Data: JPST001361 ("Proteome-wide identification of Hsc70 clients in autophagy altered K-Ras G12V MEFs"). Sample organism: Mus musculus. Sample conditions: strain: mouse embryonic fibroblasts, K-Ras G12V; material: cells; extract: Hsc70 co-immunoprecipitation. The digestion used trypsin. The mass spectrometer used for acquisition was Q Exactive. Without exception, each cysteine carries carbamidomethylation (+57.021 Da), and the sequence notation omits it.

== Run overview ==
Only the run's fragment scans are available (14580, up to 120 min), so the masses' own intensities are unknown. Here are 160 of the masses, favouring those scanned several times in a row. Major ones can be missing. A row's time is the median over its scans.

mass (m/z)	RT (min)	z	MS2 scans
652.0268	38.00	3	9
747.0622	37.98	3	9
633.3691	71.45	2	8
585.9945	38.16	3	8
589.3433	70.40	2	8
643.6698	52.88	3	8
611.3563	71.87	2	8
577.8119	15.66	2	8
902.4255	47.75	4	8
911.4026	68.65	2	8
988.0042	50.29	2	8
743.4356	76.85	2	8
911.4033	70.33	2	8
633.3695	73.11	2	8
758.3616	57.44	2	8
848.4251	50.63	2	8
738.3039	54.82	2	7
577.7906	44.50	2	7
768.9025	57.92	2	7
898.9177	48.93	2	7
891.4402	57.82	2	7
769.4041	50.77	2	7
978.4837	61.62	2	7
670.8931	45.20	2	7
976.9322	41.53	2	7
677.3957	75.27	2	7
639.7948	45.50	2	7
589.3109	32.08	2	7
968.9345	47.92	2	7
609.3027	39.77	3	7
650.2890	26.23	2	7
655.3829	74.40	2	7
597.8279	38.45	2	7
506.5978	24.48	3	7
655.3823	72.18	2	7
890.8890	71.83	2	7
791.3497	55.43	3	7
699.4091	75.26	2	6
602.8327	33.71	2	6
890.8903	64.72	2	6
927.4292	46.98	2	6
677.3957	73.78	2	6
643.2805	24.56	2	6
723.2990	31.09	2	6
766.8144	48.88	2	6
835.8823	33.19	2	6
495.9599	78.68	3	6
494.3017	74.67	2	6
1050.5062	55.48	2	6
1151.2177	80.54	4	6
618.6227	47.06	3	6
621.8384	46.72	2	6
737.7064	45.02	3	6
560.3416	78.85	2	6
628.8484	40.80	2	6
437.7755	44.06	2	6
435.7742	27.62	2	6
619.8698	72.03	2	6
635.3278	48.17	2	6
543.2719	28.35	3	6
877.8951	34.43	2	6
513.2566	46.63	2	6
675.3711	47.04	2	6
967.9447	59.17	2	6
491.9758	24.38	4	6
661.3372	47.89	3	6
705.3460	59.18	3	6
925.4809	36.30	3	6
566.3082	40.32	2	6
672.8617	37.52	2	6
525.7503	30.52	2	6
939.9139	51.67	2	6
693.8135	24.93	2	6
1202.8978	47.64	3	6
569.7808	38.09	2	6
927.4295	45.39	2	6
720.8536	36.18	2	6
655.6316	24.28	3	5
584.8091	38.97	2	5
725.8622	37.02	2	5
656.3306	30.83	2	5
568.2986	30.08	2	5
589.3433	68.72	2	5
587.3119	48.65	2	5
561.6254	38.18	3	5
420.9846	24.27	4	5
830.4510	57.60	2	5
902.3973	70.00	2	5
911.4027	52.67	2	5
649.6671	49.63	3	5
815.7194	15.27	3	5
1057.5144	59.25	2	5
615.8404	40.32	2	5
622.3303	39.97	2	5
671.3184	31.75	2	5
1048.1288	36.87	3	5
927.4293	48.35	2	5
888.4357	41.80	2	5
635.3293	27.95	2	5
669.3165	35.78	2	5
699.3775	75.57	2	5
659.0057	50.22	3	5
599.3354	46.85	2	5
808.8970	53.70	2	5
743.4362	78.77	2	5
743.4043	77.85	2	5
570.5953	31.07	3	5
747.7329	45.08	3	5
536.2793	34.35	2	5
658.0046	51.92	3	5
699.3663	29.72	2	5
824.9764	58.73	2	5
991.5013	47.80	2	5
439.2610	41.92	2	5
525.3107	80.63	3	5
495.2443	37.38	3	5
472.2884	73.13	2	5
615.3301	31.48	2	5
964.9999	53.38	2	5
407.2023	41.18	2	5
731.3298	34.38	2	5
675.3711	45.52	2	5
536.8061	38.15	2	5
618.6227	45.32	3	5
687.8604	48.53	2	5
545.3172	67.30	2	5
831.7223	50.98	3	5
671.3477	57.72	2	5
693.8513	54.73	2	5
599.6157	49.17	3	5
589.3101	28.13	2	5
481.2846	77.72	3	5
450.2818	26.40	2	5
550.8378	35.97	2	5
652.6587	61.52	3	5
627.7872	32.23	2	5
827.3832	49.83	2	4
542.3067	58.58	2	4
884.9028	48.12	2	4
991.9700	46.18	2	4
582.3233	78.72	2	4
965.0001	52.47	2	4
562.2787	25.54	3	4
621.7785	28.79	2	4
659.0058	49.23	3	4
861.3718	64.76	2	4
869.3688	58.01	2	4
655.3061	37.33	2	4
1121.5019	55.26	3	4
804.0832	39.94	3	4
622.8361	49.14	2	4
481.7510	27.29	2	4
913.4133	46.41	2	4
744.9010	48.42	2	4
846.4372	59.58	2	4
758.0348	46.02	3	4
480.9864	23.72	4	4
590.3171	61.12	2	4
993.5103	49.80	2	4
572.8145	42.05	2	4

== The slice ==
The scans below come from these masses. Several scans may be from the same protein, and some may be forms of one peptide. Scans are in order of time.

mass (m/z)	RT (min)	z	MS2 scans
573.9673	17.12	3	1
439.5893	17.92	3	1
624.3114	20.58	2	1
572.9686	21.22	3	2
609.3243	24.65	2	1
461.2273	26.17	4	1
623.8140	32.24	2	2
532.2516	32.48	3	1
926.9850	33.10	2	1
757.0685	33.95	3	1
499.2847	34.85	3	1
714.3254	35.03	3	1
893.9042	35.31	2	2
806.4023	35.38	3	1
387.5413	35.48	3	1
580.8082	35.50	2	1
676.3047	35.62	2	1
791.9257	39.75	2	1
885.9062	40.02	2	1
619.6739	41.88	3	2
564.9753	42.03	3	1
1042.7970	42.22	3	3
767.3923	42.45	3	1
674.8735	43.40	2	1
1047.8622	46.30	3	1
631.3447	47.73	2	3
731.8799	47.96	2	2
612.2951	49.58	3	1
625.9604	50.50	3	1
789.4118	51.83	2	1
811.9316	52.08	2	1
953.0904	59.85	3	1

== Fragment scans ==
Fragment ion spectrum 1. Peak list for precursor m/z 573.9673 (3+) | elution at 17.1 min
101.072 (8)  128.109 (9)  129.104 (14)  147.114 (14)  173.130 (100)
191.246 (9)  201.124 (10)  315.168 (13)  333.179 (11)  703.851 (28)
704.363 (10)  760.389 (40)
Annotated peaks: 147.114 -> y1 +K; 704.363 -> y6; 703.851 -> y12(2+); 760.389 -> y13(2+) +I; 201.124 -> b2 +TV; 129.104 -> y1-H2O; 173.130 -> a2; 315.168 -> internal NSL
Best match: TVINETTTRNNSLEK (probable)

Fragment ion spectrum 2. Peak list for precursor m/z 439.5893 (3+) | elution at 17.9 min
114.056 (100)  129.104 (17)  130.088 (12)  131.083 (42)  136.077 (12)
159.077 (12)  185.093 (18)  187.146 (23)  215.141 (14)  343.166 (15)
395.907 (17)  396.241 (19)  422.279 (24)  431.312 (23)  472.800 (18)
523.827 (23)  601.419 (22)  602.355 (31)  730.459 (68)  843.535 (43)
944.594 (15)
Annotated peaks: 431.312 -> y3 +KRK; 601.419 -> y5 +AV; 730.459 -> y6 +E; 843.535 -> y7 +I; 422.279 -> y7(2+); 944.594 -> y8 +T; 472.800 -> y8(2+); 602.355 -> y11(2+) +GTT; 114.056 -> b1 +[Acetyl]-A; 129.104 -> y1-H2O; 130.088 -> y1-NH3; 131.083 -> internal GT-CO; 159.077 -> internal GT; 187.146 -> internal TI-CO; 215.141 -> internal TI
Best match: [Acetyl]-AGTTTIEAVKRK (secure)

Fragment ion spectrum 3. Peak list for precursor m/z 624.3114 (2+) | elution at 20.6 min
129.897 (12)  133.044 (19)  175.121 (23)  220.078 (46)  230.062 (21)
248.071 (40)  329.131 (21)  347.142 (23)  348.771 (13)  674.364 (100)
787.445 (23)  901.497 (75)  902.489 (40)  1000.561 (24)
Annotated peaks: 175.121 -> y1 +R; 674.364 -> y6; 787.445 -> y7 +I; 901.497 -> y8 +N; 1000.561 -> y9 +V; 248.071 -> b2 +CS; 347.142 -> b3 +V; 230.062 -> b2-H2O; 329.131 -> b3-H2O; 133.044 -> a1; 220.078 -> a2
Best match: CSVNISNQAVR (secure)

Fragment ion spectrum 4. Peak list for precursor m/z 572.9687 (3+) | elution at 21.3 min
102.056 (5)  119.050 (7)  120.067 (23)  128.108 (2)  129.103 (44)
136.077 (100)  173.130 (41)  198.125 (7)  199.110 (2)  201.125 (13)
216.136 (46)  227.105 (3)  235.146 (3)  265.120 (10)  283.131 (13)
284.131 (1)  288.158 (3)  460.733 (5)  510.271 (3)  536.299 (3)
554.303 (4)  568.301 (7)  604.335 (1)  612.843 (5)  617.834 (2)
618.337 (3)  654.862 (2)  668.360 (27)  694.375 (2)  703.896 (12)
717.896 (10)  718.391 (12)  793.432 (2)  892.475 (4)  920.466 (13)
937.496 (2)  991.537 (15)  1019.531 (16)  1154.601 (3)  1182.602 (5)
Annotated peaks: 120.067 -> y1 +T; 283.131 -> y2 +Y; 201.125 -> b2 +SI; 288.158 -> b3 +S; 604.335 -> b12(2+); 668.360 -> b13(2+) +Q; 717.896 -> b14(2+) +V; 102.056 -> y1-H2O; 265.120 -> y2-H2O; 173.130 -> a2; 198.125 -> internal SK-H2O; 199.110 -> internal TP; 216.136 -> internal SK; 227.105 -> internal PE; 536.299 -> internal PRGPQ; 136.077 -> imm(Y); 718.391 -> b14(2+)+i
Best match: SISKPEGTPRGPQVYT (probable)

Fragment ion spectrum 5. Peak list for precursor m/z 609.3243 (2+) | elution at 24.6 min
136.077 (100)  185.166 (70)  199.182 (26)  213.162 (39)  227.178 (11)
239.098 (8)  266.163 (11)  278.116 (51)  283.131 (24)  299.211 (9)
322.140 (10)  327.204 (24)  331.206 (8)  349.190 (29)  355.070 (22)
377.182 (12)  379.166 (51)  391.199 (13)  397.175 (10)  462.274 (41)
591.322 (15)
Annotated peaks: no ion series assigned
Best match: unidentified

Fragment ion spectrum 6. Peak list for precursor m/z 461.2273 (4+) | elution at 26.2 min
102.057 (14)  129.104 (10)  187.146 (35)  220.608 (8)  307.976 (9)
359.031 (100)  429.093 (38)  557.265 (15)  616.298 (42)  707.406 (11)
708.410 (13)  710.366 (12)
Annotated peaks: 557.265 -> y10(2+); 616.298 -> b6; 129.104 -> y1-H2O; 102.057 -> imm(E)
Best match: KSLGDDISSETSGDFRK (uncertain)

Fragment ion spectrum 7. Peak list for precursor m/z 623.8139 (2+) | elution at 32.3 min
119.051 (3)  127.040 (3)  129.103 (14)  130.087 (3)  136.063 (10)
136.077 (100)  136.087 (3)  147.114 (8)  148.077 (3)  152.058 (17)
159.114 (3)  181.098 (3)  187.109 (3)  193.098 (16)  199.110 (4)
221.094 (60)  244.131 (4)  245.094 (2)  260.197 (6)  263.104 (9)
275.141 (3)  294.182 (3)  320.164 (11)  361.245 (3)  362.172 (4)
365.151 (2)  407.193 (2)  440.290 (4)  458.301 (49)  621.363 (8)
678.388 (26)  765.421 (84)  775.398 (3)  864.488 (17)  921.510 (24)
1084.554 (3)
Annotated peaks: no ion series assigned
Best match: unknown

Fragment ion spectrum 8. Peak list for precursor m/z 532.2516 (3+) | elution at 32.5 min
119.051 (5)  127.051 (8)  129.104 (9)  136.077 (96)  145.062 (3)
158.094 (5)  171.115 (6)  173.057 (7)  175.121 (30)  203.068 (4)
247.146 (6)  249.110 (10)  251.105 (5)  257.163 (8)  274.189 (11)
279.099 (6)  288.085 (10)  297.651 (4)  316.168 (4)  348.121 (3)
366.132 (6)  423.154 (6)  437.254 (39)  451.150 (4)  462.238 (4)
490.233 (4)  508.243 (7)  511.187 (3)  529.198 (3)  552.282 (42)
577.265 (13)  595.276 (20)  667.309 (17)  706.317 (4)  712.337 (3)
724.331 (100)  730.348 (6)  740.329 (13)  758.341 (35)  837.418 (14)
Annotated peaks: 175.121 -> y1 +R; 274.189 -> y2 +V; 437.254 -> y3 +Y; 552.282 -> y4 +D; 667.309 -> y5 +D; 724.331 -> y6 +G; 837.418 -> y7 +L; 508.243 -> b4; 595.276 -> b5 +S; 758.341 -> b6 +Y; 158.094 -> y1-NH3; 257.163 -> y2-NH3; 706.317 -> y6-H2O; 490.233 -> b4-H2O; 577.265 -> b5-H2O; 740.329 -> b6-H2O; 730.348 -> a6; 145.062 -> internal GD-CO; 171.115 -> internal LG; 173.057 -> internal GD; 203.068 -> internal DS; 251.105 -> internal SY; 279.099 -> internal YD; 288.085 -> internal GDD; 348.121 -> internal YDS-H2O; 366.132 -> internal YDS; 451.150 -> internal GDDY; 529.198 -> internal YDSY; 136.077 -> imm(Y)
Best match: KTYDSYLGDDYVR (secure)

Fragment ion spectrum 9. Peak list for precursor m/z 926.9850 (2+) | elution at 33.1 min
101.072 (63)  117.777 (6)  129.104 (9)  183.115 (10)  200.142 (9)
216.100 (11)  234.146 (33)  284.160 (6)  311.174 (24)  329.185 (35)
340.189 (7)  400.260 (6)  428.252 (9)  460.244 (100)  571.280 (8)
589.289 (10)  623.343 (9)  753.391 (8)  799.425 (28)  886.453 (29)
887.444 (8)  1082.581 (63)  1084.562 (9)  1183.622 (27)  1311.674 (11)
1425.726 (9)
Annotated peaks: 234.146 -> y2 +SK; 460.244 -> y4 +PE; 589.289 -> y5 +E; 799.425 -> y7 +PI; 886.453 -> y8 +S; 1082.581 -> y10 +PV; 1183.622 -> y11 +T; 1311.674 -> y13 +GA; 1425.726 -> y14 +N; 329.185 -> b3 +LSQ; 428.252 -> b4 +V; 129.104 -> y1-H2O; 571.280 -> y5-H2O; 183.115 -> b2-H2O; 311.174 -> b3-H2O; 753.391 -> b8-H2O; 400.260 -> a4; 216.100 -> internal SQ; 284.160 -> internal PVS; 340.189 -> internal PIE; 623.343 -> internal PVSPIE; 101.072 -> imm(Q)
Best match: LSQVNGATPVSPIEPESK (secure)

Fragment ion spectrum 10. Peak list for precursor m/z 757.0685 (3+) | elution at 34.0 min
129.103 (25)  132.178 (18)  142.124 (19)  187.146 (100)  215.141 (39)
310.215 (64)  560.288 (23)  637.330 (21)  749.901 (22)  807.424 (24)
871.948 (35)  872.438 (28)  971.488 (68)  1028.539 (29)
Annotated peaks: 560.288 -> y5; 749.901 -> y13(2+); 807.424 -> y14(2+) +D; 871.948 -> y15(2+) +E; 971.488 -> y17(2+) +AQ; 215.141 -> b2 +LT; 129.103 -> y1-H2O; 310.215 -> b3-H2O; 187.146 -> a2
Best match: LTLAQEDLISNRNQIGNQNK (probable)

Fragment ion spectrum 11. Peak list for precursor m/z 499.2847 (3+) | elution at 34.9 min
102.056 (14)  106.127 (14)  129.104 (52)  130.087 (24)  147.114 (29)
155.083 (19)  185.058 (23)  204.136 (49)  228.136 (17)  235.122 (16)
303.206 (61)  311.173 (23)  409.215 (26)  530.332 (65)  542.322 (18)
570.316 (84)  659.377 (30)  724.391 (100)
Annotated peaks: 147.114 -> y1 +K; 204.136 -> y2 +G; 303.206 -> y3 +V; 530.332 -> y6 +GGI; 659.377 -> y7 +E; 570.316 -> b5; 724.391 -> b7 +PG; 129.104 -> y1-H2O; 130.087 -> y1-NH3; 542.322 -> a5; 155.083 -> internal GP; 228.136 -> internal GGI; 102.056 -> imm(E)
Best match: VRAWGPGLEGGIVGK (secure)

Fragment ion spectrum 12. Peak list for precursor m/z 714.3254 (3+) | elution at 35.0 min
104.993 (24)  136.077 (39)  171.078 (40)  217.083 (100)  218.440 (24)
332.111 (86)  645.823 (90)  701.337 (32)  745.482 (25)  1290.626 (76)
Annotated peaks: 1290.626 -> y10; 645.823 -> y10(2+); 217.083 -> b2 +TD; 332.111 -> b3 +D; 701.337 -> y11-NH3(2+); 136.077 -> imm(Y)
Best match: TDDYLDQPCCETINRIK (uncertain)

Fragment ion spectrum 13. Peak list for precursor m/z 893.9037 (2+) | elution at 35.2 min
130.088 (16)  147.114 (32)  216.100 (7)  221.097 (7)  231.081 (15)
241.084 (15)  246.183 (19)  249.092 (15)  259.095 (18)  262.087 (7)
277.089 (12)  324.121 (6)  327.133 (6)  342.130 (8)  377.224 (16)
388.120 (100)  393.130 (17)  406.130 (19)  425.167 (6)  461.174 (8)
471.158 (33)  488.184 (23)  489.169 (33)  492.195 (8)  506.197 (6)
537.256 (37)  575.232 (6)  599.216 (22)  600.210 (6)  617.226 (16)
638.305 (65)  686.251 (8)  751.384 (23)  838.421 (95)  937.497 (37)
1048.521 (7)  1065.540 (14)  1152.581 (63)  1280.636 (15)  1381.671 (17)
Annotated peaks: 147.114 -> y1 +K; 246.183 -> y2 +V; 377.224 -> y3 +M; 537.256 -> y4 +C; 638.305 -> y5 +T; 751.384 -> y6 +I; 838.421 -> y7 +S; 937.497 -> y8 +V; 1065.540 -> y9 +Q; 1152.581 -> y10 +S; 1280.636 -> y11 +Q; 1381.671 -> y12 +T; 259.095 -> b2 +EE; 406.130 -> b3 +M[Oxidation]; 130.088 -> y1-NH3; 1048.521 -> y9-NH3; 241.084 -> b2-H2O; 342.130 -> b3-CH4SO; 388.120 -> b3-H2O; 489.169 -> b4-H2O; 617.226 -> b5-H2O; 216.100 -> internal QS; 221.097 -> internal M[Oxidation]T-CO; 231.081 -> internal M[Oxidation]T-H2O; 249.092 -> internal M[Oxidation]T; 262.087 -> internal TC; 277.089 -> internal EM[Oxidation]; 393.130 -> internal TCM; 492.195 -> internal TCMV; 506.197 -> internal EM[Oxidation]TQ
Best match: EEM[Oxidation]TQSQVSITCMVK (secure)

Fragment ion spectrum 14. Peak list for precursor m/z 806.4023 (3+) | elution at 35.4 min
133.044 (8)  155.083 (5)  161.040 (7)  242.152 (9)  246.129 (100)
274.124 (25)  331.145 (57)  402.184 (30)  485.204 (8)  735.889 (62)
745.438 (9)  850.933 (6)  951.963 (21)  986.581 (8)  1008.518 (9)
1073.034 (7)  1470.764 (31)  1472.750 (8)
Annotated peaks: 745.438 -> y7; 986.581 -> y9 +LQ; 1470.764 -> y15; 735.889 -> y15(2+); 850.933 -> y17(2+) +TE; 951.963 -> y19(2+) +AM; 1008.518 -> y20(2+) +I; 274.124 -> b2 +CI; 331.145 -> b3 +G; 402.184 -> b4 +A; 133.044 -> a1; 246.129 -> a2; 155.083 -> internal PG; 242.152 -> internal LQ; 485.204 -> internal PGAGSD
Best match: CIGAIAMTEPGAGSDLQGVRTNAK (probable)

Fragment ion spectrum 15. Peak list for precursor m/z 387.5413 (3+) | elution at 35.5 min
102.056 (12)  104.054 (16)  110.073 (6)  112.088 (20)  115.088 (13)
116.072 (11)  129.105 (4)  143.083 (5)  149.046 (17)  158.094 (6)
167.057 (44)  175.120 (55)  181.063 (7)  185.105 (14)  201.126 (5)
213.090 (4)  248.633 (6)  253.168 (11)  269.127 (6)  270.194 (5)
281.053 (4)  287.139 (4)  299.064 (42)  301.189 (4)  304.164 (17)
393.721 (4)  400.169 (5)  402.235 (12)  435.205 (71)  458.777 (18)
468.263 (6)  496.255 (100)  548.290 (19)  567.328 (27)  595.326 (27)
Annotated peaks: 175.120 -> y1 +R; 304.164 -> y2 +E; 435.205 -> y3 +M; 548.290 -> y4 +L; 402.235 -> y6(2+) +RV; 458.777 -> y7(2+) +L; 158.094 -> y1-NH3; 287.139 -> y2-NH3; 393.721 -> y6-NH3(2+); 496.255 -> b4-H2O; 248.633 -> b4-H2O(2+); 595.326 -> b5-H2O; 102.056 -> a1; 270.194 -> internal LR; 104.054 -> imm(M); 112.088 -> imm(R-NH3)
Best match: EDLRVLMER (secure)

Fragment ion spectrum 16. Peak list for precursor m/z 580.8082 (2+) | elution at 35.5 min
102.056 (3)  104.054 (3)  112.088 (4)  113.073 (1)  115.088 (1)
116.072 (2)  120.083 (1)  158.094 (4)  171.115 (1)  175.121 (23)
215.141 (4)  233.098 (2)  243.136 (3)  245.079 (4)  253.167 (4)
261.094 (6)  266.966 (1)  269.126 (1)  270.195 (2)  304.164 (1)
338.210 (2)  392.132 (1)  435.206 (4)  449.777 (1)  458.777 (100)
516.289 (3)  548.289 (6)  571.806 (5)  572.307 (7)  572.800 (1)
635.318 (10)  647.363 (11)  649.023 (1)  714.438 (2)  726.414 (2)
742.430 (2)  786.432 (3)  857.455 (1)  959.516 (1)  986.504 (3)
Same neutral mass as scan 15, in a different charge state and at about the same time. Shared peaks include scan 15's y1, y2, y3, y4 and y7(2+).
Annotated peaks: 175.121 -> y1 +R; 304.164 -> y2 +E; 435.206 -> y3 +M; 548.289 -> y4 +L; 647.363 -> y5 +V; 458.777 -> y7(2+) +LR; 516.289 -> y8(2+) +D; 245.079 -> b2 +ED; 726.414 -> b6; 857.455 -> b7 +M; 986.504 -> b8 +E; 158.094 -> y1-NH3; 786.432 -> y6-NH3; 449.777 -> y7-H2O(2+); 102.056 -> a1; 571.806 -> prec-H2O(2+); 233.098 -> internal ME-CO; 261.094 -> internal ME; 270.195 -> internal LR; 104.054 -> imm(M); 112.088 -> imm(R-NH3); 572.307 -> prec-H2O(2+)+i
Best match: EDLRVLMER (secure)

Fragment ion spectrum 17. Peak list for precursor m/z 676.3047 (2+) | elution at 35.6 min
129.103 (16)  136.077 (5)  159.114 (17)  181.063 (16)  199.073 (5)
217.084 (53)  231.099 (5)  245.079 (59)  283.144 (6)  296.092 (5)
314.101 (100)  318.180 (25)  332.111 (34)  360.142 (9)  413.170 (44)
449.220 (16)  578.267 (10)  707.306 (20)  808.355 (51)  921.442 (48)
Annotated peaks: 318.180 -> y3 +NGK; 449.220 -> y4 +M; 578.267 -> y5 +E; 707.306 -> y6 +E; 808.355 -> y7 +T; 921.442 -> y8 +I; 245.079 -> b2 +DE; 332.111 -> b3 +S; 129.103 -> y1-H2O; 314.101 -> b3-H2O; 413.170 -> b4-H2O; 217.084 -> a2; 231.099 -> internal TE; 360.142 -> internal TEE
Best match: DESVITEEMNGK (secure)

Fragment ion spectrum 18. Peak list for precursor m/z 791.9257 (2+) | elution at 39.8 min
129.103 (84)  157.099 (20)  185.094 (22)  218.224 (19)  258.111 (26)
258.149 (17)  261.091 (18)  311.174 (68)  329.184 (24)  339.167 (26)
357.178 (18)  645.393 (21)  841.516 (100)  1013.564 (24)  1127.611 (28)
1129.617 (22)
Annotated peaks: 645.393 -> y6; 841.516 -> y8 +PV; 1013.564 -> y10 +GD; 1127.611 -> y11 +N; 258.111 -> b3 +EAG; 357.178 -> b4 +V; 129.103 -> y1-H2O; 258.149 -> y2-NH3; 339.167 -> b4-H2O; 329.184 -> a4; 157.099 -> internal GV
Best match: EAGVVNGDPVSLGIQK (probable)

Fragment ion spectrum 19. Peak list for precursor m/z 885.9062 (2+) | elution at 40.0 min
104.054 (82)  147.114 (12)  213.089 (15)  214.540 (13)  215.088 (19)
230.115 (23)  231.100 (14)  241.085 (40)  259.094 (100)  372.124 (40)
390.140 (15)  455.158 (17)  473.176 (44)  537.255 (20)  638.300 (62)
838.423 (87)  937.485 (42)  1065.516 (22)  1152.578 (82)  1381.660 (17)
Compared with scan 13, the neutral mass is about 15.99 Da lighter. The peaks in common include scan 13's b2, y1, y4, y5, y7, y8, y10 and y12. Shifted by that mass: that scan's b3 to 390.140.
Annotated peaks: 147.114 -> y1 +K; 537.255 -> y4 +CMV; 638.300 -> y5 +T; 838.423 -> y7 +SI; 937.485 -> y8 +V; 1152.578 -> y10 +SQ; 1381.660 -> y12 +TQ; 259.094 -> b2 +EE; 390.140 -> b3 +M; 241.085 -> b2-H2O; 372.124 -> b3-H2O; 473.176 -> b4-H2O; 231.100 -> a2; 230.115 -> internal TQ; 104.054 -> imm(M)
Best match: EEMTQSQVSITCMVK (secure)

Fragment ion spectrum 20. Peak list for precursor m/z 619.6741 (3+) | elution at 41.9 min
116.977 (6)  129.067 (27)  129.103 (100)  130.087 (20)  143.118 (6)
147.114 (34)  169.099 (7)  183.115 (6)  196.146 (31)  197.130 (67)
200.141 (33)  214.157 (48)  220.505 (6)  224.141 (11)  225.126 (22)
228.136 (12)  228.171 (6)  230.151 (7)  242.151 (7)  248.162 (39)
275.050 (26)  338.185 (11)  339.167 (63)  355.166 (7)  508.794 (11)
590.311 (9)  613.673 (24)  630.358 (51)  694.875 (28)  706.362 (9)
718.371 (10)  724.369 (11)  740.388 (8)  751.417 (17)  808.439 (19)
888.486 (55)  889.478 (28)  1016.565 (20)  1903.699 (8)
Annotated peaks: 147.114 -> y1 +K; 248.162 -> y2 +T; 590.311 -> y5 +NDL; 718.371 -> y6 +Q; 888.486 -> y8 +GI; 1016.565 -> y9 +K; 508.794 -> y9(2+); 630.358 -> y12(2+) +GSV; 694.875 -> y13(2+) +E; 751.417 -> y14(2+) +L; 808.439 -> y15(2+) +N; 242.151 -> b2 +QI; 129.103 -> y1-H2O; 130.087 -> y1-NH3; 230.151 -> y2-H2O; 224.141 -> b2-H2O; 225.126 -> b2-NH3; 338.185 -> b3-H2O; 339.167 -> b3-NH3; 724.369 -> b7-H2O; 740.388 -> b14-NH3(2+); 214.157 -> a2; 613.673 -> prec-H2O(3+); 200.141 -> internal IN-CO; 228.136 -> internal IN; 228.171 -> internal VK
Best match: QINLEGSVKGIQNDLTK (secure)

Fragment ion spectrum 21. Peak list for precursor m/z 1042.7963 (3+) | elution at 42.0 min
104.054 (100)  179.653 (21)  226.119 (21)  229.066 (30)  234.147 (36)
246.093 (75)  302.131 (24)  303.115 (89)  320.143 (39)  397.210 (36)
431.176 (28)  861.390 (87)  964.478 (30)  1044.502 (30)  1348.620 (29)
Annotated peaks: 234.147 -> y2 +SK; 397.210 -> y3 +Y; 964.478 -> y8; 861.390 -> y15(2+); 1348.620 -> y23(2+); 246.093 -> b2 +MN; 303.115 -> b3 +G; 431.176 -> b4 +Q; 229.066 -> b2-NH3; 226.119 -> internal QP; 104.054 -> imm(M)
Best match: MNGQPQENYKNTPPTMDTDGSYFLYSK (probable)

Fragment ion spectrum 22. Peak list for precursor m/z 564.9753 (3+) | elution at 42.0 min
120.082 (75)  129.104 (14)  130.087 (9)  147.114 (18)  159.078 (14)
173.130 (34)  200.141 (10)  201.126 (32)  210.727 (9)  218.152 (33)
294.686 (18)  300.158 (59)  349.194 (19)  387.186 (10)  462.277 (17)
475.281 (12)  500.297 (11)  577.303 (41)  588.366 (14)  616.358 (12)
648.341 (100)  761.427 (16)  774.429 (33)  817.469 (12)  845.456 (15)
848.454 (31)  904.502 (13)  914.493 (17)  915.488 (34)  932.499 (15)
Annotated peaks: 147.114 -> y1 +K; 218.152 -> y2 +A; 349.194 -> y3 +M; 462.277 -> y4 +I; 577.303 -> y5 +D; 648.341 -> y6 +A; 761.427 -> y7 +L; 848.454 -> y8 +S; 616.358 -> b5; 774.429 -> b7 +TG; 845.456 -> b8 +A; 932.499 -> b9 +S; 129.104 -> y1-H2O; 130.087 -> y1-NH3; 200.141 -> y2-H2O; 201.126 -> y2-NH3; 914.493 -> b9-H2O; 588.366 -> a5; 817.469 -> a8; 904.502 -> a9; 159.078 -> internal TG; 300.158 -> internal LAD; 120.082 -> imm(F)
Best match: FQRAITGASLADIMAK (secure)

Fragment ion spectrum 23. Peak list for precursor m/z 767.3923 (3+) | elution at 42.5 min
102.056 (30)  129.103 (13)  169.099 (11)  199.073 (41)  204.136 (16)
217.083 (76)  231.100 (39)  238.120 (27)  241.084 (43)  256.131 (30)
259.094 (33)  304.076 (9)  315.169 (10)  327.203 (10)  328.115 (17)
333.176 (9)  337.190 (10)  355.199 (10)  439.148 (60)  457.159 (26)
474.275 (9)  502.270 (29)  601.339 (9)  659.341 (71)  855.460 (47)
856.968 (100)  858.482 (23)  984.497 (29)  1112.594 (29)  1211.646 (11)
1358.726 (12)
Annotated peaks: 204.136 -> y2 +GK; 333.176 -> y3 +E; 659.341 -> y7; 855.460 -> y9 +PV; 984.497 -> y10 +E; 1112.594 -> y11 +K; 1211.646 -> y12 +V; 1358.726 -> y13 +F; 856.968 -> y17(2+); 259.094 -> b2 +EE; 129.103 -> y1-H2O; 315.169 -> y3-H2O; 241.084 -> b2-H2O; 328.115 -> b3-H2O; 457.159 -> b4-H2O; 102.056 -> a1; 231.100 -> a2; 169.099 -> internal PA; 199.073 -> internal ES-H2O; 217.083 -> internal ES; 238.120 -> internal PAS-H2O; 256.131 -> internal PAS; 337.190 -> internal KEP-H2O; 355.199 -> internal KEP; 502.270 -> internal PASVF; 601.339 -> internal PASVFV
Best match: EESEIPASVFVKEPVPSAAEGK (probable)

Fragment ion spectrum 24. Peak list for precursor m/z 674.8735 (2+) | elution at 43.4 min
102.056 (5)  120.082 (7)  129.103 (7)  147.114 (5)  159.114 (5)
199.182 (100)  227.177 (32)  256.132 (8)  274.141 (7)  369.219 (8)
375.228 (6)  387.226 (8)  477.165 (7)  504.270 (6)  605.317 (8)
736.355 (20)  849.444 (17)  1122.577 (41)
Annotated peaks: 147.114 -> y1 +K; 375.228 -> y3 +DI; 504.270 -> y4 +E; 605.317 -> y5 +T; 736.355 -> y6 +M; 849.444 -> y7 +I; 1122.577 -> y10 +SSV; 227.177 -> b2 +II; 129.103 -> y1-H2O; 199.182 -> a2; 256.132 -> internal SSV-H2O; 274.141 -> internal SSV; 387.226 -> internal ISSV; 477.165 -> internal MTED; 102.056 -> imm(E)
Best match: IISSVIMTEDIK (secure)

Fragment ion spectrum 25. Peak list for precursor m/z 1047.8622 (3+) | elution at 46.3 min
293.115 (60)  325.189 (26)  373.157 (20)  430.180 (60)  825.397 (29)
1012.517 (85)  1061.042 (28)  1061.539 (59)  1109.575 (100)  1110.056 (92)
Annotated peaks: 1012.517 -> y19(2+); 1061.042 -> y20(2+) +P; 1109.575 -> y21(2+) +P; 373.157 -> b3 +[Acetyl]-MQA; 430.180 -> b4 +G; 825.397 -> b8; 325.189 -> internal PVQ; 1061.539 -> y20(2+)+i
Best match: [Acetyl]-MQAGPVQAVPPPPPVATESKQPIEEEASSK (uncertain)

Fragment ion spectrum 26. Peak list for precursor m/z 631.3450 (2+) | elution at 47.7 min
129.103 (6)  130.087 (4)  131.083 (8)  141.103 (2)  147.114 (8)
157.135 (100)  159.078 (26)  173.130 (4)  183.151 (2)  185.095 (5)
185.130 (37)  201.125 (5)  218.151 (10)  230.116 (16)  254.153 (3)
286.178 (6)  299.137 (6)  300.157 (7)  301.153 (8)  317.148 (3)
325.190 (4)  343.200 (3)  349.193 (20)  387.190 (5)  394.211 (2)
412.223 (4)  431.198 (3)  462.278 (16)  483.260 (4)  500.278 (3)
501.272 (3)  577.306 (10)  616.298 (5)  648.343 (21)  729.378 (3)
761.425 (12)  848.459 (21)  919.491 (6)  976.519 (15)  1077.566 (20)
Relative to scan 22, this peptide measures about 431.23 Da lighter. The peaks in common include that scan's y1, y2, y3, y4, y5, y6, y7 and y8. Moved by the same mass: scan 22's b5 to 185.130 (b2 here), b7 to 343.200 (b4 here), b9 to 501.272 (b6 here).
Annotated peaks: 147.114 -> y1 +K; 218.151 -> y2 +A; 349.193 -> y3 +M; 462.278 -> y4 +I; 577.306 -> y5 +D; 648.343 -> y6 +A; 761.425 -> y7 +L; 848.459 -> y8 +S; 919.491 -> y9 +A; 976.519 -> y10 +G; 1077.566 -> y11 +T; 185.130 -> b2 +AI; 286.178 -> b3 +T; 343.200 -> b4 +G; 501.272 -> b6 +AS; 129.103 -> y1-H2O; 130.087 -> y1-NH3; 201.125 -> y2-NH3; 325.190 -> b4-H2O; 483.260 -> b6-H2O; 157.135 -> a2; 131.083 -> internal TG-CO; 159.078 -> internal TG; 230.116 -> internal TGA; 300.157 -> internal LAD; 317.148 -> internal TGAS; 387.190 -> internal SLAD; 431.198 -> internal ADIM
Best match: AITGASLADIMAK (secure)

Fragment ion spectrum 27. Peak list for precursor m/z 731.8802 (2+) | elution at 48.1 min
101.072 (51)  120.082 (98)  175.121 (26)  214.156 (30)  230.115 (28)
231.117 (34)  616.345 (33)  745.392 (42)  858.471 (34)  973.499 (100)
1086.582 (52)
Annotated peaks: 175.121 -> y1 +R; 616.345 -> y5; 745.392 -> y6 +E; 858.471 -> y7 +L; 973.499 -> y8 +D; 1086.582 -> y9 +L; 231.117 -> b2-H2O; 230.115 -> internal TQ; 101.072 -> imm(Q); 120.082 -> imm(F)
Best match: FTQLDLEDVQVR (secure)

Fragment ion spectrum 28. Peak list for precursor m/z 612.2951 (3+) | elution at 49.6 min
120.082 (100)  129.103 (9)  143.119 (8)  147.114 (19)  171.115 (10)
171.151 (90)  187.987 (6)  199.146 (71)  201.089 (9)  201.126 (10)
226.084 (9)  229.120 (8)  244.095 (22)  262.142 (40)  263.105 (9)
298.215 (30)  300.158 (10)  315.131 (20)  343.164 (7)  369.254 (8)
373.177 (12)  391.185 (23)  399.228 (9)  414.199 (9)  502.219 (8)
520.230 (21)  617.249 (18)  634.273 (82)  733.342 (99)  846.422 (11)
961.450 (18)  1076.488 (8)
Annotated peaks: 147.114 -> y1 +K; 262.142 -> y2 +D; 391.185 -> y3 +E; 520.230 -> y4 +E; 634.273 -> y5 +N; 733.342 -> y6 +V; 846.422 -> y7 +I; 961.450 -> y8 +D; 1076.488 -> y9 +D; 199.146 -> b2 +VV; 298.215 -> b3 +V; 369.254 -> b4 +A; 129.103 -> y1-H2O; 373.177 -> y3-H2O; 502.219 -> y4-H2O; 617.249 -> y5-NH3; 171.151 -> a2; 143.119 -> internal VA-CO; 171.115 -> internal VA; 201.089 -> internal AE; 201.126 -> internal DI-CO; 226.084 -> internal EN-H2O; 229.120 -> internal DI; 244.095 -> internal EN; 263.105 -> internal FD; 300.158 -> internal VAE; 315.131 -> internal AEN; 343.164 -> internal VNE; 399.228 -> internal VVAE; 414.199 -> internal VAEN; 120.082 -> imm(F)
Best match: VVVAENFDDIVNEEDK (secure)

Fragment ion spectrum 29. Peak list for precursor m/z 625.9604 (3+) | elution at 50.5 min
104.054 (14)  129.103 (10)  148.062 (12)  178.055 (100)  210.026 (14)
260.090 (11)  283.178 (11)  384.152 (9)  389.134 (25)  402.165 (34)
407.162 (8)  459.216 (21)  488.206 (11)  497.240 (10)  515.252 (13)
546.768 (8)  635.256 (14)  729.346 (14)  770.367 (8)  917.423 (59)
Annotated peaks: 148.062 -> y1 +E; 407.162 -> y3 +CV; 635.256 -> y5 +PM; 917.423 -> y8 +PGK; 459.216 -> y8(2+); 260.090 -> b3 +SGD; 402.165 -> b5 +AA; 515.252 -> b6 +I; 729.346 -> b8 +VD; 384.152 -> b5-H2O; 497.240 -> b6-H2O; 283.178 -> internal PGK; 389.134 -> internal PMC; 488.206 -> internal PMCV; 104.054 -> imm(M)
Best match: SGDAAIVDMVPGKPMCVE (probable)

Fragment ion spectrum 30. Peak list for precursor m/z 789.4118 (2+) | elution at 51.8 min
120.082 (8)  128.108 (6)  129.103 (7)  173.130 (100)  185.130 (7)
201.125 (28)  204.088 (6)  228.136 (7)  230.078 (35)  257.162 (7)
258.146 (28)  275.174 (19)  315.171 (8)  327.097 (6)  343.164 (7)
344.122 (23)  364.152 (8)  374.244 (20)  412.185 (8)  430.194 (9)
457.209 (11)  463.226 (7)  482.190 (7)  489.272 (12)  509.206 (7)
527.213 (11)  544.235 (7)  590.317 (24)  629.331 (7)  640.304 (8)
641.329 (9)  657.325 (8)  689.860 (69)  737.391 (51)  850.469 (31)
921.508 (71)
Annotated peaks: 275.174 -> y2 +QK; 374.244 -> y3 +V; 489.272 -> y4 +D; 590.317 -> y5 +T; 737.391 -> y6 +F; 850.469 -> y7 +I; 921.508 -> y8 +A; 201.125 -> b2 +SI; 315.171 -> b3 +N; 430.194 -> b4 +D; 544.235 -> b5 +N; 657.325 -> b6 +I; 129.103 -> y1-H2O; 257.162 -> y2-H2O; 258.146 -> y2-NH3; 412.185 -> b4-H2O; 527.213 -> b5-NH3; 640.304 -> b6-NH3; 173.130 -> a2; 629.331 -> a6; 185.130 -> internal IA; 228.136 -> internal IN; 230.078 -> internal ND; 343.164 -> internal IND; 344.122 -> internal NDN; 364.152 -> internal FTD; 457.209 -> internal INDN; 120.082 -> imm(F)
Best match: SINDNIAIFTDVQK (secure)

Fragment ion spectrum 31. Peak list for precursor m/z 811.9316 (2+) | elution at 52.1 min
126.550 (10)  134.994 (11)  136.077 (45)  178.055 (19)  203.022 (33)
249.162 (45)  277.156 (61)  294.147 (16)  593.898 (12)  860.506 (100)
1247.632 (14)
Annotated peaks: 860.506 -> y8; 1247.632 -> y12; 277.156 -> b2 +LY; 249.162 -> a2; 136.077 -> imm(Y)
Best match: LYVSGQDPGLTFGIR (uncertain)

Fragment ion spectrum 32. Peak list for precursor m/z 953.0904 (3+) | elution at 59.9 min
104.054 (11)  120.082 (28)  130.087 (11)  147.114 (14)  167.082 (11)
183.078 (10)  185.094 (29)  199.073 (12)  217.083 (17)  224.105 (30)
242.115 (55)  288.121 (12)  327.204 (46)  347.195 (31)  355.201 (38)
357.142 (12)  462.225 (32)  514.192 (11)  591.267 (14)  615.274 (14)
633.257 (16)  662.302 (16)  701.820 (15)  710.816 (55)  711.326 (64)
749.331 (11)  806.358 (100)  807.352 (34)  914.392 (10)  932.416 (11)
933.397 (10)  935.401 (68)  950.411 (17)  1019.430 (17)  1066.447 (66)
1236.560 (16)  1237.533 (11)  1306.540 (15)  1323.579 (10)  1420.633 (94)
Annotated peaks: 147.114 -> y1 +K; 347.195 -> y3 +AE; 462.225 -> y4 +D; 591.267 -> y5 +E; 662.302 -> y6 +A; 749.331 -> y7 +S; 806.358 -> y8 +G; 935.401 -> y9 +E; 1066.447 -> y10 +M; 1236.560 -> y12 +GL; 1323.579 -> y13 +S; 1420.633 -> y14 +P; 710.816 -> y14(2+); 950.411 -> b9; 1237.533 -> b12 +SEA; 130.087 -> y1-NH3; 701.820 -> y14-H2O(2+); 633.257 -> b6-H2O; 932.416 -> b9-H2O; 1019.430 -> b10-H2O; 1306.540 -> b13-H2O; 288.121 -> a3; 167.082 -> internal PS-H2O; 185.094 -> internal PS; 199.073 -> internal SE-H2O; 217.083 -> internal SE; 224.105 -> internal PSG-H2O; 242.115 -> internal PSG; 355.201 -> internal LPSG; 104.054 -> imm(M); 120.082 -> imm(F)
Best match: EEGSFTEGLSEASLPSGLMEGSAEDAEK (secure)

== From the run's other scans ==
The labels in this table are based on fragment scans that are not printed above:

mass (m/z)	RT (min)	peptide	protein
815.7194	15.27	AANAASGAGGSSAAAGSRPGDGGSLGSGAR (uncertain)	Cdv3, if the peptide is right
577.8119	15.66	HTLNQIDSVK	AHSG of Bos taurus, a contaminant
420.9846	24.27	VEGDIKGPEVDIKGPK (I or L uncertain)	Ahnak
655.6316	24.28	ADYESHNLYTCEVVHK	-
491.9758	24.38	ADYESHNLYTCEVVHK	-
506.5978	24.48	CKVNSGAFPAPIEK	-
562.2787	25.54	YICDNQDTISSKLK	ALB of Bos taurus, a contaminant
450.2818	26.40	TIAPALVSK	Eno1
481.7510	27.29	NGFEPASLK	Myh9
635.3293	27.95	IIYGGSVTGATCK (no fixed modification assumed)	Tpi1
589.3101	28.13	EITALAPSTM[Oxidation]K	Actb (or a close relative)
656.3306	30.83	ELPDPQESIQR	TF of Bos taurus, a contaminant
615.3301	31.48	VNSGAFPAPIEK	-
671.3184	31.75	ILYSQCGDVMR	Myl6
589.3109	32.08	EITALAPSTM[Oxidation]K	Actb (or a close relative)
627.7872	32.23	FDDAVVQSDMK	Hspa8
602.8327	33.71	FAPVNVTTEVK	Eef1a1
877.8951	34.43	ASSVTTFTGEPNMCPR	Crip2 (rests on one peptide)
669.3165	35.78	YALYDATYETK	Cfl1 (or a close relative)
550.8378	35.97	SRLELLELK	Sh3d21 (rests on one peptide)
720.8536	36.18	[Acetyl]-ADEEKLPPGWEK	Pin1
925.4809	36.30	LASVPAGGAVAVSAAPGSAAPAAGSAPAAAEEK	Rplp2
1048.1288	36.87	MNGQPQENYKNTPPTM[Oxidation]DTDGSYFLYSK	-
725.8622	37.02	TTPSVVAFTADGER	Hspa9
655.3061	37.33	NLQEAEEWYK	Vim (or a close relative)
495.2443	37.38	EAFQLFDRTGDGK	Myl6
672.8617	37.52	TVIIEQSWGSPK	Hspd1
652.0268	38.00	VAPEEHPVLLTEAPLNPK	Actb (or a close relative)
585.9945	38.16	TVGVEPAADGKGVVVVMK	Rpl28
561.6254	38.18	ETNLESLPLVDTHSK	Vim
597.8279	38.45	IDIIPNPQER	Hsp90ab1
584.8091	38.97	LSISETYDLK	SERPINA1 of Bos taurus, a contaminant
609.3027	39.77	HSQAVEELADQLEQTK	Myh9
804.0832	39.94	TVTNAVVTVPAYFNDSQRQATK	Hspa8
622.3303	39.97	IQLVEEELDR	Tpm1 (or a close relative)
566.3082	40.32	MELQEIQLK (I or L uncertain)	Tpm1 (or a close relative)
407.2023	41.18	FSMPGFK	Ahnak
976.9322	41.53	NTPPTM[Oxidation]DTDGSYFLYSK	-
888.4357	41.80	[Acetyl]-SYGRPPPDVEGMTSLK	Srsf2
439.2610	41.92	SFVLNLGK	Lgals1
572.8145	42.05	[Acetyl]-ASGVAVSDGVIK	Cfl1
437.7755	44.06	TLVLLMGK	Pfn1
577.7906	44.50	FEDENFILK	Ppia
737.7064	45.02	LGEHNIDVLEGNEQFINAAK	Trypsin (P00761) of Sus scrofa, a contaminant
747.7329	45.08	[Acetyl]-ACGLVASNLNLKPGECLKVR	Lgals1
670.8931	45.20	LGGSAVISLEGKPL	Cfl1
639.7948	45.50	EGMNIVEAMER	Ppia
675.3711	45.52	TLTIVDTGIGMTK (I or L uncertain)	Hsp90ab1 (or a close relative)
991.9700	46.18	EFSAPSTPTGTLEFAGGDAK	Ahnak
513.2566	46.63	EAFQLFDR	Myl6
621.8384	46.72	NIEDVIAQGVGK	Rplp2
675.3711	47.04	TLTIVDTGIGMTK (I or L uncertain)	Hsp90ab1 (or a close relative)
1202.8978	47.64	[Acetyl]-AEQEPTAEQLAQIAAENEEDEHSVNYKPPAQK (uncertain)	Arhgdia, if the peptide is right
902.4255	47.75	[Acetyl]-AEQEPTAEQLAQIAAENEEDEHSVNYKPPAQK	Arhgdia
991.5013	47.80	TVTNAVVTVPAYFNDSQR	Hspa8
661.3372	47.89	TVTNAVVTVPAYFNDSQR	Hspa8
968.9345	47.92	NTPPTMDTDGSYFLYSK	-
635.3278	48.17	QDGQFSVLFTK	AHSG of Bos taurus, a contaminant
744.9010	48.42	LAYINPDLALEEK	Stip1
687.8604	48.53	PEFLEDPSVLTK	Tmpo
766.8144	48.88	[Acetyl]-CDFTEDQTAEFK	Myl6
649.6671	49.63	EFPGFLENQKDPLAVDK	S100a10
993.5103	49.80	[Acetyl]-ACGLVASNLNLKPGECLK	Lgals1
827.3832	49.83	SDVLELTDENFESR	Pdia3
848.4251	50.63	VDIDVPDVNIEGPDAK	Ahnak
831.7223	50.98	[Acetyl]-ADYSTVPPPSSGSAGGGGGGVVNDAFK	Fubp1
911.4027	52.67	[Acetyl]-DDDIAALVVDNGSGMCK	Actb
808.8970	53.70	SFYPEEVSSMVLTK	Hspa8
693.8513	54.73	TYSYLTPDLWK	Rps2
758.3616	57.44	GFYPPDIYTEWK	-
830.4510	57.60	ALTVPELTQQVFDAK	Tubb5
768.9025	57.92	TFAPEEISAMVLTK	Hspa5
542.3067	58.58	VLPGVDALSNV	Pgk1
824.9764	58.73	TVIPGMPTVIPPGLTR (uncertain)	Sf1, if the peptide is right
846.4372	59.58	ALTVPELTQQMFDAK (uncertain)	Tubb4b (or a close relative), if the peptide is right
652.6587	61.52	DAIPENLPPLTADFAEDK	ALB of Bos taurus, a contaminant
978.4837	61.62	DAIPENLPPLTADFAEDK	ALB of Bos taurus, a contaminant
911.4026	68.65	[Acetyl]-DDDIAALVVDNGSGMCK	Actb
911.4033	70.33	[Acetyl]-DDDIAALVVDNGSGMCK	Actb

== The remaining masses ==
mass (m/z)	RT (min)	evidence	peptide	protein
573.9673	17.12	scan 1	TVINETTTRNNSLEK	Smc4
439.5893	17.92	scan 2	[Acetyl]-AGTTTIEAVKRK	Tpm3 (or a close relative)
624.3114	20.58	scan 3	CSVNISNQAVR	Pdlim2
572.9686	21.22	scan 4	SISKPEGTPRGPQVYT	-
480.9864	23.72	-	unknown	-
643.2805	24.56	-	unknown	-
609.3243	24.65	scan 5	unknown	-
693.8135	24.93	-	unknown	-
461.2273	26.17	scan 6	KSLGDDISSETSGDFRK (uncertain)	Anxa3, if the peptide is right
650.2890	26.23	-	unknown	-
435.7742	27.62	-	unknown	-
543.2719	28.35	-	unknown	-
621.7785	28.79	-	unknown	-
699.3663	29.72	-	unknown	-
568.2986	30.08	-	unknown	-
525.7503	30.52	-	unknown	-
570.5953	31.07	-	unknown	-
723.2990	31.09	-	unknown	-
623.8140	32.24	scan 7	unknown	-
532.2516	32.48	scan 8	KTYDSYLGDDYVR	TF of Bos taurus, a contaminant
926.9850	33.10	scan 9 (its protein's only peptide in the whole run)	LSQVNGATPVSPIEPESK	Mybbp1a (rests on one peptide)
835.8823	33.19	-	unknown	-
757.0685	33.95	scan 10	LTLAQEDLISNRNQIGNQNK	Eea1
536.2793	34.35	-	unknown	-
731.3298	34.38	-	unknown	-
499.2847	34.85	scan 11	VRAWGPGLEGGIVGK	Flna
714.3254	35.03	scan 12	TDDYLDQPCCETINRIK (uncertain)	Gdi2, if the peptide is right
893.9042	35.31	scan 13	EEM[Oxidation]TQSQVSITCMVK	-
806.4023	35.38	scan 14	CIGAIAMTEPGAGSDLQGVRTNAK	Acadl
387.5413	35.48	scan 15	EDLRVLMER	S100a10
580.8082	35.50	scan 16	EDLRVLMER	S100a10
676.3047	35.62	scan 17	DESVITEEMNGK	Epb41l2
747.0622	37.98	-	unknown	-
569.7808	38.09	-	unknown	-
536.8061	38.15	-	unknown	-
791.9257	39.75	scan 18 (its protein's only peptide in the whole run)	EAGVVNGDPVSLGIQK	Custos (rests on one peptide)
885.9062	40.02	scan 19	EEMTQSQVSITCMVK	-
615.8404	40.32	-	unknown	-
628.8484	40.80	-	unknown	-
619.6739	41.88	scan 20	QINLEGSVKGIQNDLTK	Cavin2
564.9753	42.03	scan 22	FQRAITGASLADIMAK	Rpl24
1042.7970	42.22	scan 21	MNGQPQENYKNTPPTMDTDGSYFLYSK	-
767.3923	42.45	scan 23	EESEIPASVFVKEPVPSAAEGK	Cavin2
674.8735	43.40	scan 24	IISSVIMTEDIK	Eif4g1
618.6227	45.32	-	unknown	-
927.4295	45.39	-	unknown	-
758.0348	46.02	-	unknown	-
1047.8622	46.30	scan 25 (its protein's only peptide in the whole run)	[Acetyl]-MQAGPVQAVPPPPPVATESKQPIEEEASSK (uncertain)	Sf3a1, if the peptide is right (rests on one peptide)
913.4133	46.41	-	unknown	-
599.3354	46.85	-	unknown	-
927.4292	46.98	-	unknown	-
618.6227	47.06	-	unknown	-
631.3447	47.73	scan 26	AITGASLADIMAK	Rpl24
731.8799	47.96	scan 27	FTQLDLEDVQVR	Smc4
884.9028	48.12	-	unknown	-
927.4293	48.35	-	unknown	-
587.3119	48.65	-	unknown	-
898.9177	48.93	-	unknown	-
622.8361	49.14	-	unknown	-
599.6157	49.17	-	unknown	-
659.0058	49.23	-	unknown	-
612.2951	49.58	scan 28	VVVAENFDDIVNEEDK	Pdia3
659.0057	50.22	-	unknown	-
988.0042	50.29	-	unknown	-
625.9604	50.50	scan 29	SGDAAIVDMVPGKPMCVE	Eef1a1
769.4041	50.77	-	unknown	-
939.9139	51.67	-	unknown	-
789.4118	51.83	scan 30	SINDNIAIFTDVQK	Ckap4
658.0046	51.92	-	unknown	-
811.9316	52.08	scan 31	LYVSGQDPGLTFGIR (uncertain)	Env polypeptide (Q61975), if the peptide is right
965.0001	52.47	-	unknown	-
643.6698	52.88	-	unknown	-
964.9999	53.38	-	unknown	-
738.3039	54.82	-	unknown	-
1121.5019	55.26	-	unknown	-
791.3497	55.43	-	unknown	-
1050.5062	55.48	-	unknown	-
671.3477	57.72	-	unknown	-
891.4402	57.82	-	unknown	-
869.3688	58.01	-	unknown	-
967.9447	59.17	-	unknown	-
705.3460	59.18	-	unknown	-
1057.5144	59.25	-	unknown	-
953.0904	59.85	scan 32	EEGSFTEGLSEASLPSGLMEGSAEDAEK	Cavin2
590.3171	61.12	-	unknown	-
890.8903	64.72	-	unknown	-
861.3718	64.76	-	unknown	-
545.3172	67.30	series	probably a PEG-type polymer or detergent, in a series with steps of C2H4O	-
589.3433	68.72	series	probably a PEG-type polymer or detergent, in a series with steps of C2H4O	-
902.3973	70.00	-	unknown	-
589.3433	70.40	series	probably a PEG-type polymer or detergent, in a series with steps of C2H4O	-
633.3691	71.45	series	probably a PEG-type polymer or detergent, in a series with steps of C2H4O	-
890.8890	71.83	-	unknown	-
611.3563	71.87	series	probably a PEG-type polymer or detergent, in a series with steps of C2H4O	-
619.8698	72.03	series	probably a PEG-type polymer or detergent, in a series with steps of C2H4O	-
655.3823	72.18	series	probably a PEG-type polymer or detergent, in a series with steps of C2H4O	-
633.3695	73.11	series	probably a PEG-type polymer or detergent, in a series with steps of C2H4O	-
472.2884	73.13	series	probably a PEG-type polymer or detergent, in a series with steps of C2H4O	-
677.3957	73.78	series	probably a PEG-type polymer or detergent, in a series with steps of C2H4O	-
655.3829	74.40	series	probably a PEG-type polymer or detergent, in a series with steps of C2H4O	-
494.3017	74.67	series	probably a PEG-type polymer or detergent, in a series with steps of C2H4O	-
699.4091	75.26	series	probably a PEG-type polymer or detergent, in a series with steps of C2H4O	-
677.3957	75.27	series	probably a PEG-type polymer or detergent, in a series with steps of C2H4O	-
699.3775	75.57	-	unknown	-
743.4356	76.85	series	probably a PEG-type polymer or detergent, in a series with steps of C2H4O	-
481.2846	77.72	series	probably a PEG-type polymer or detergent, in a series with steps of C2H4O	-
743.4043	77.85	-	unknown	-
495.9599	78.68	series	probably a PEG-type polymer or detergent, in a series with steps of C2H4O	-
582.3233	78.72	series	probably a PEG-type polymer or detergent, in a series with steps of C2H4O	-
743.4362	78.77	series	probably a PEG-type polymer or detergent, in a series with steps of C2H4O	-
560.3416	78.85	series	probably a PEG-type polymer or detergent, in a series with steps of C2H4O	-
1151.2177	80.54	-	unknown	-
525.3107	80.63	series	probably a PEG-type polymer or detergent, in a series with steps of C2H4O	-

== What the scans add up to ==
- Scans 1 and 27: 2 peptides of Structural maintenance of chromosomes protein 4 (Smc4, Q8CG47). These scans cover residues 388-399 and 435-449 of its 1286 residues.
- Scans 20, 23 and 32: 3 peptides of Caveolae-associated protein 2 (Cavin2, Q63918). These scans cover residues 83-99, 162-183 and 324-351 of its 418 residues.
- Scans 22 and 26: 2 peptides of Large ribosomal subunit protein eL24 (Rpl24, Q8BP67). These scans cover residues 78-93 of its 157 residues.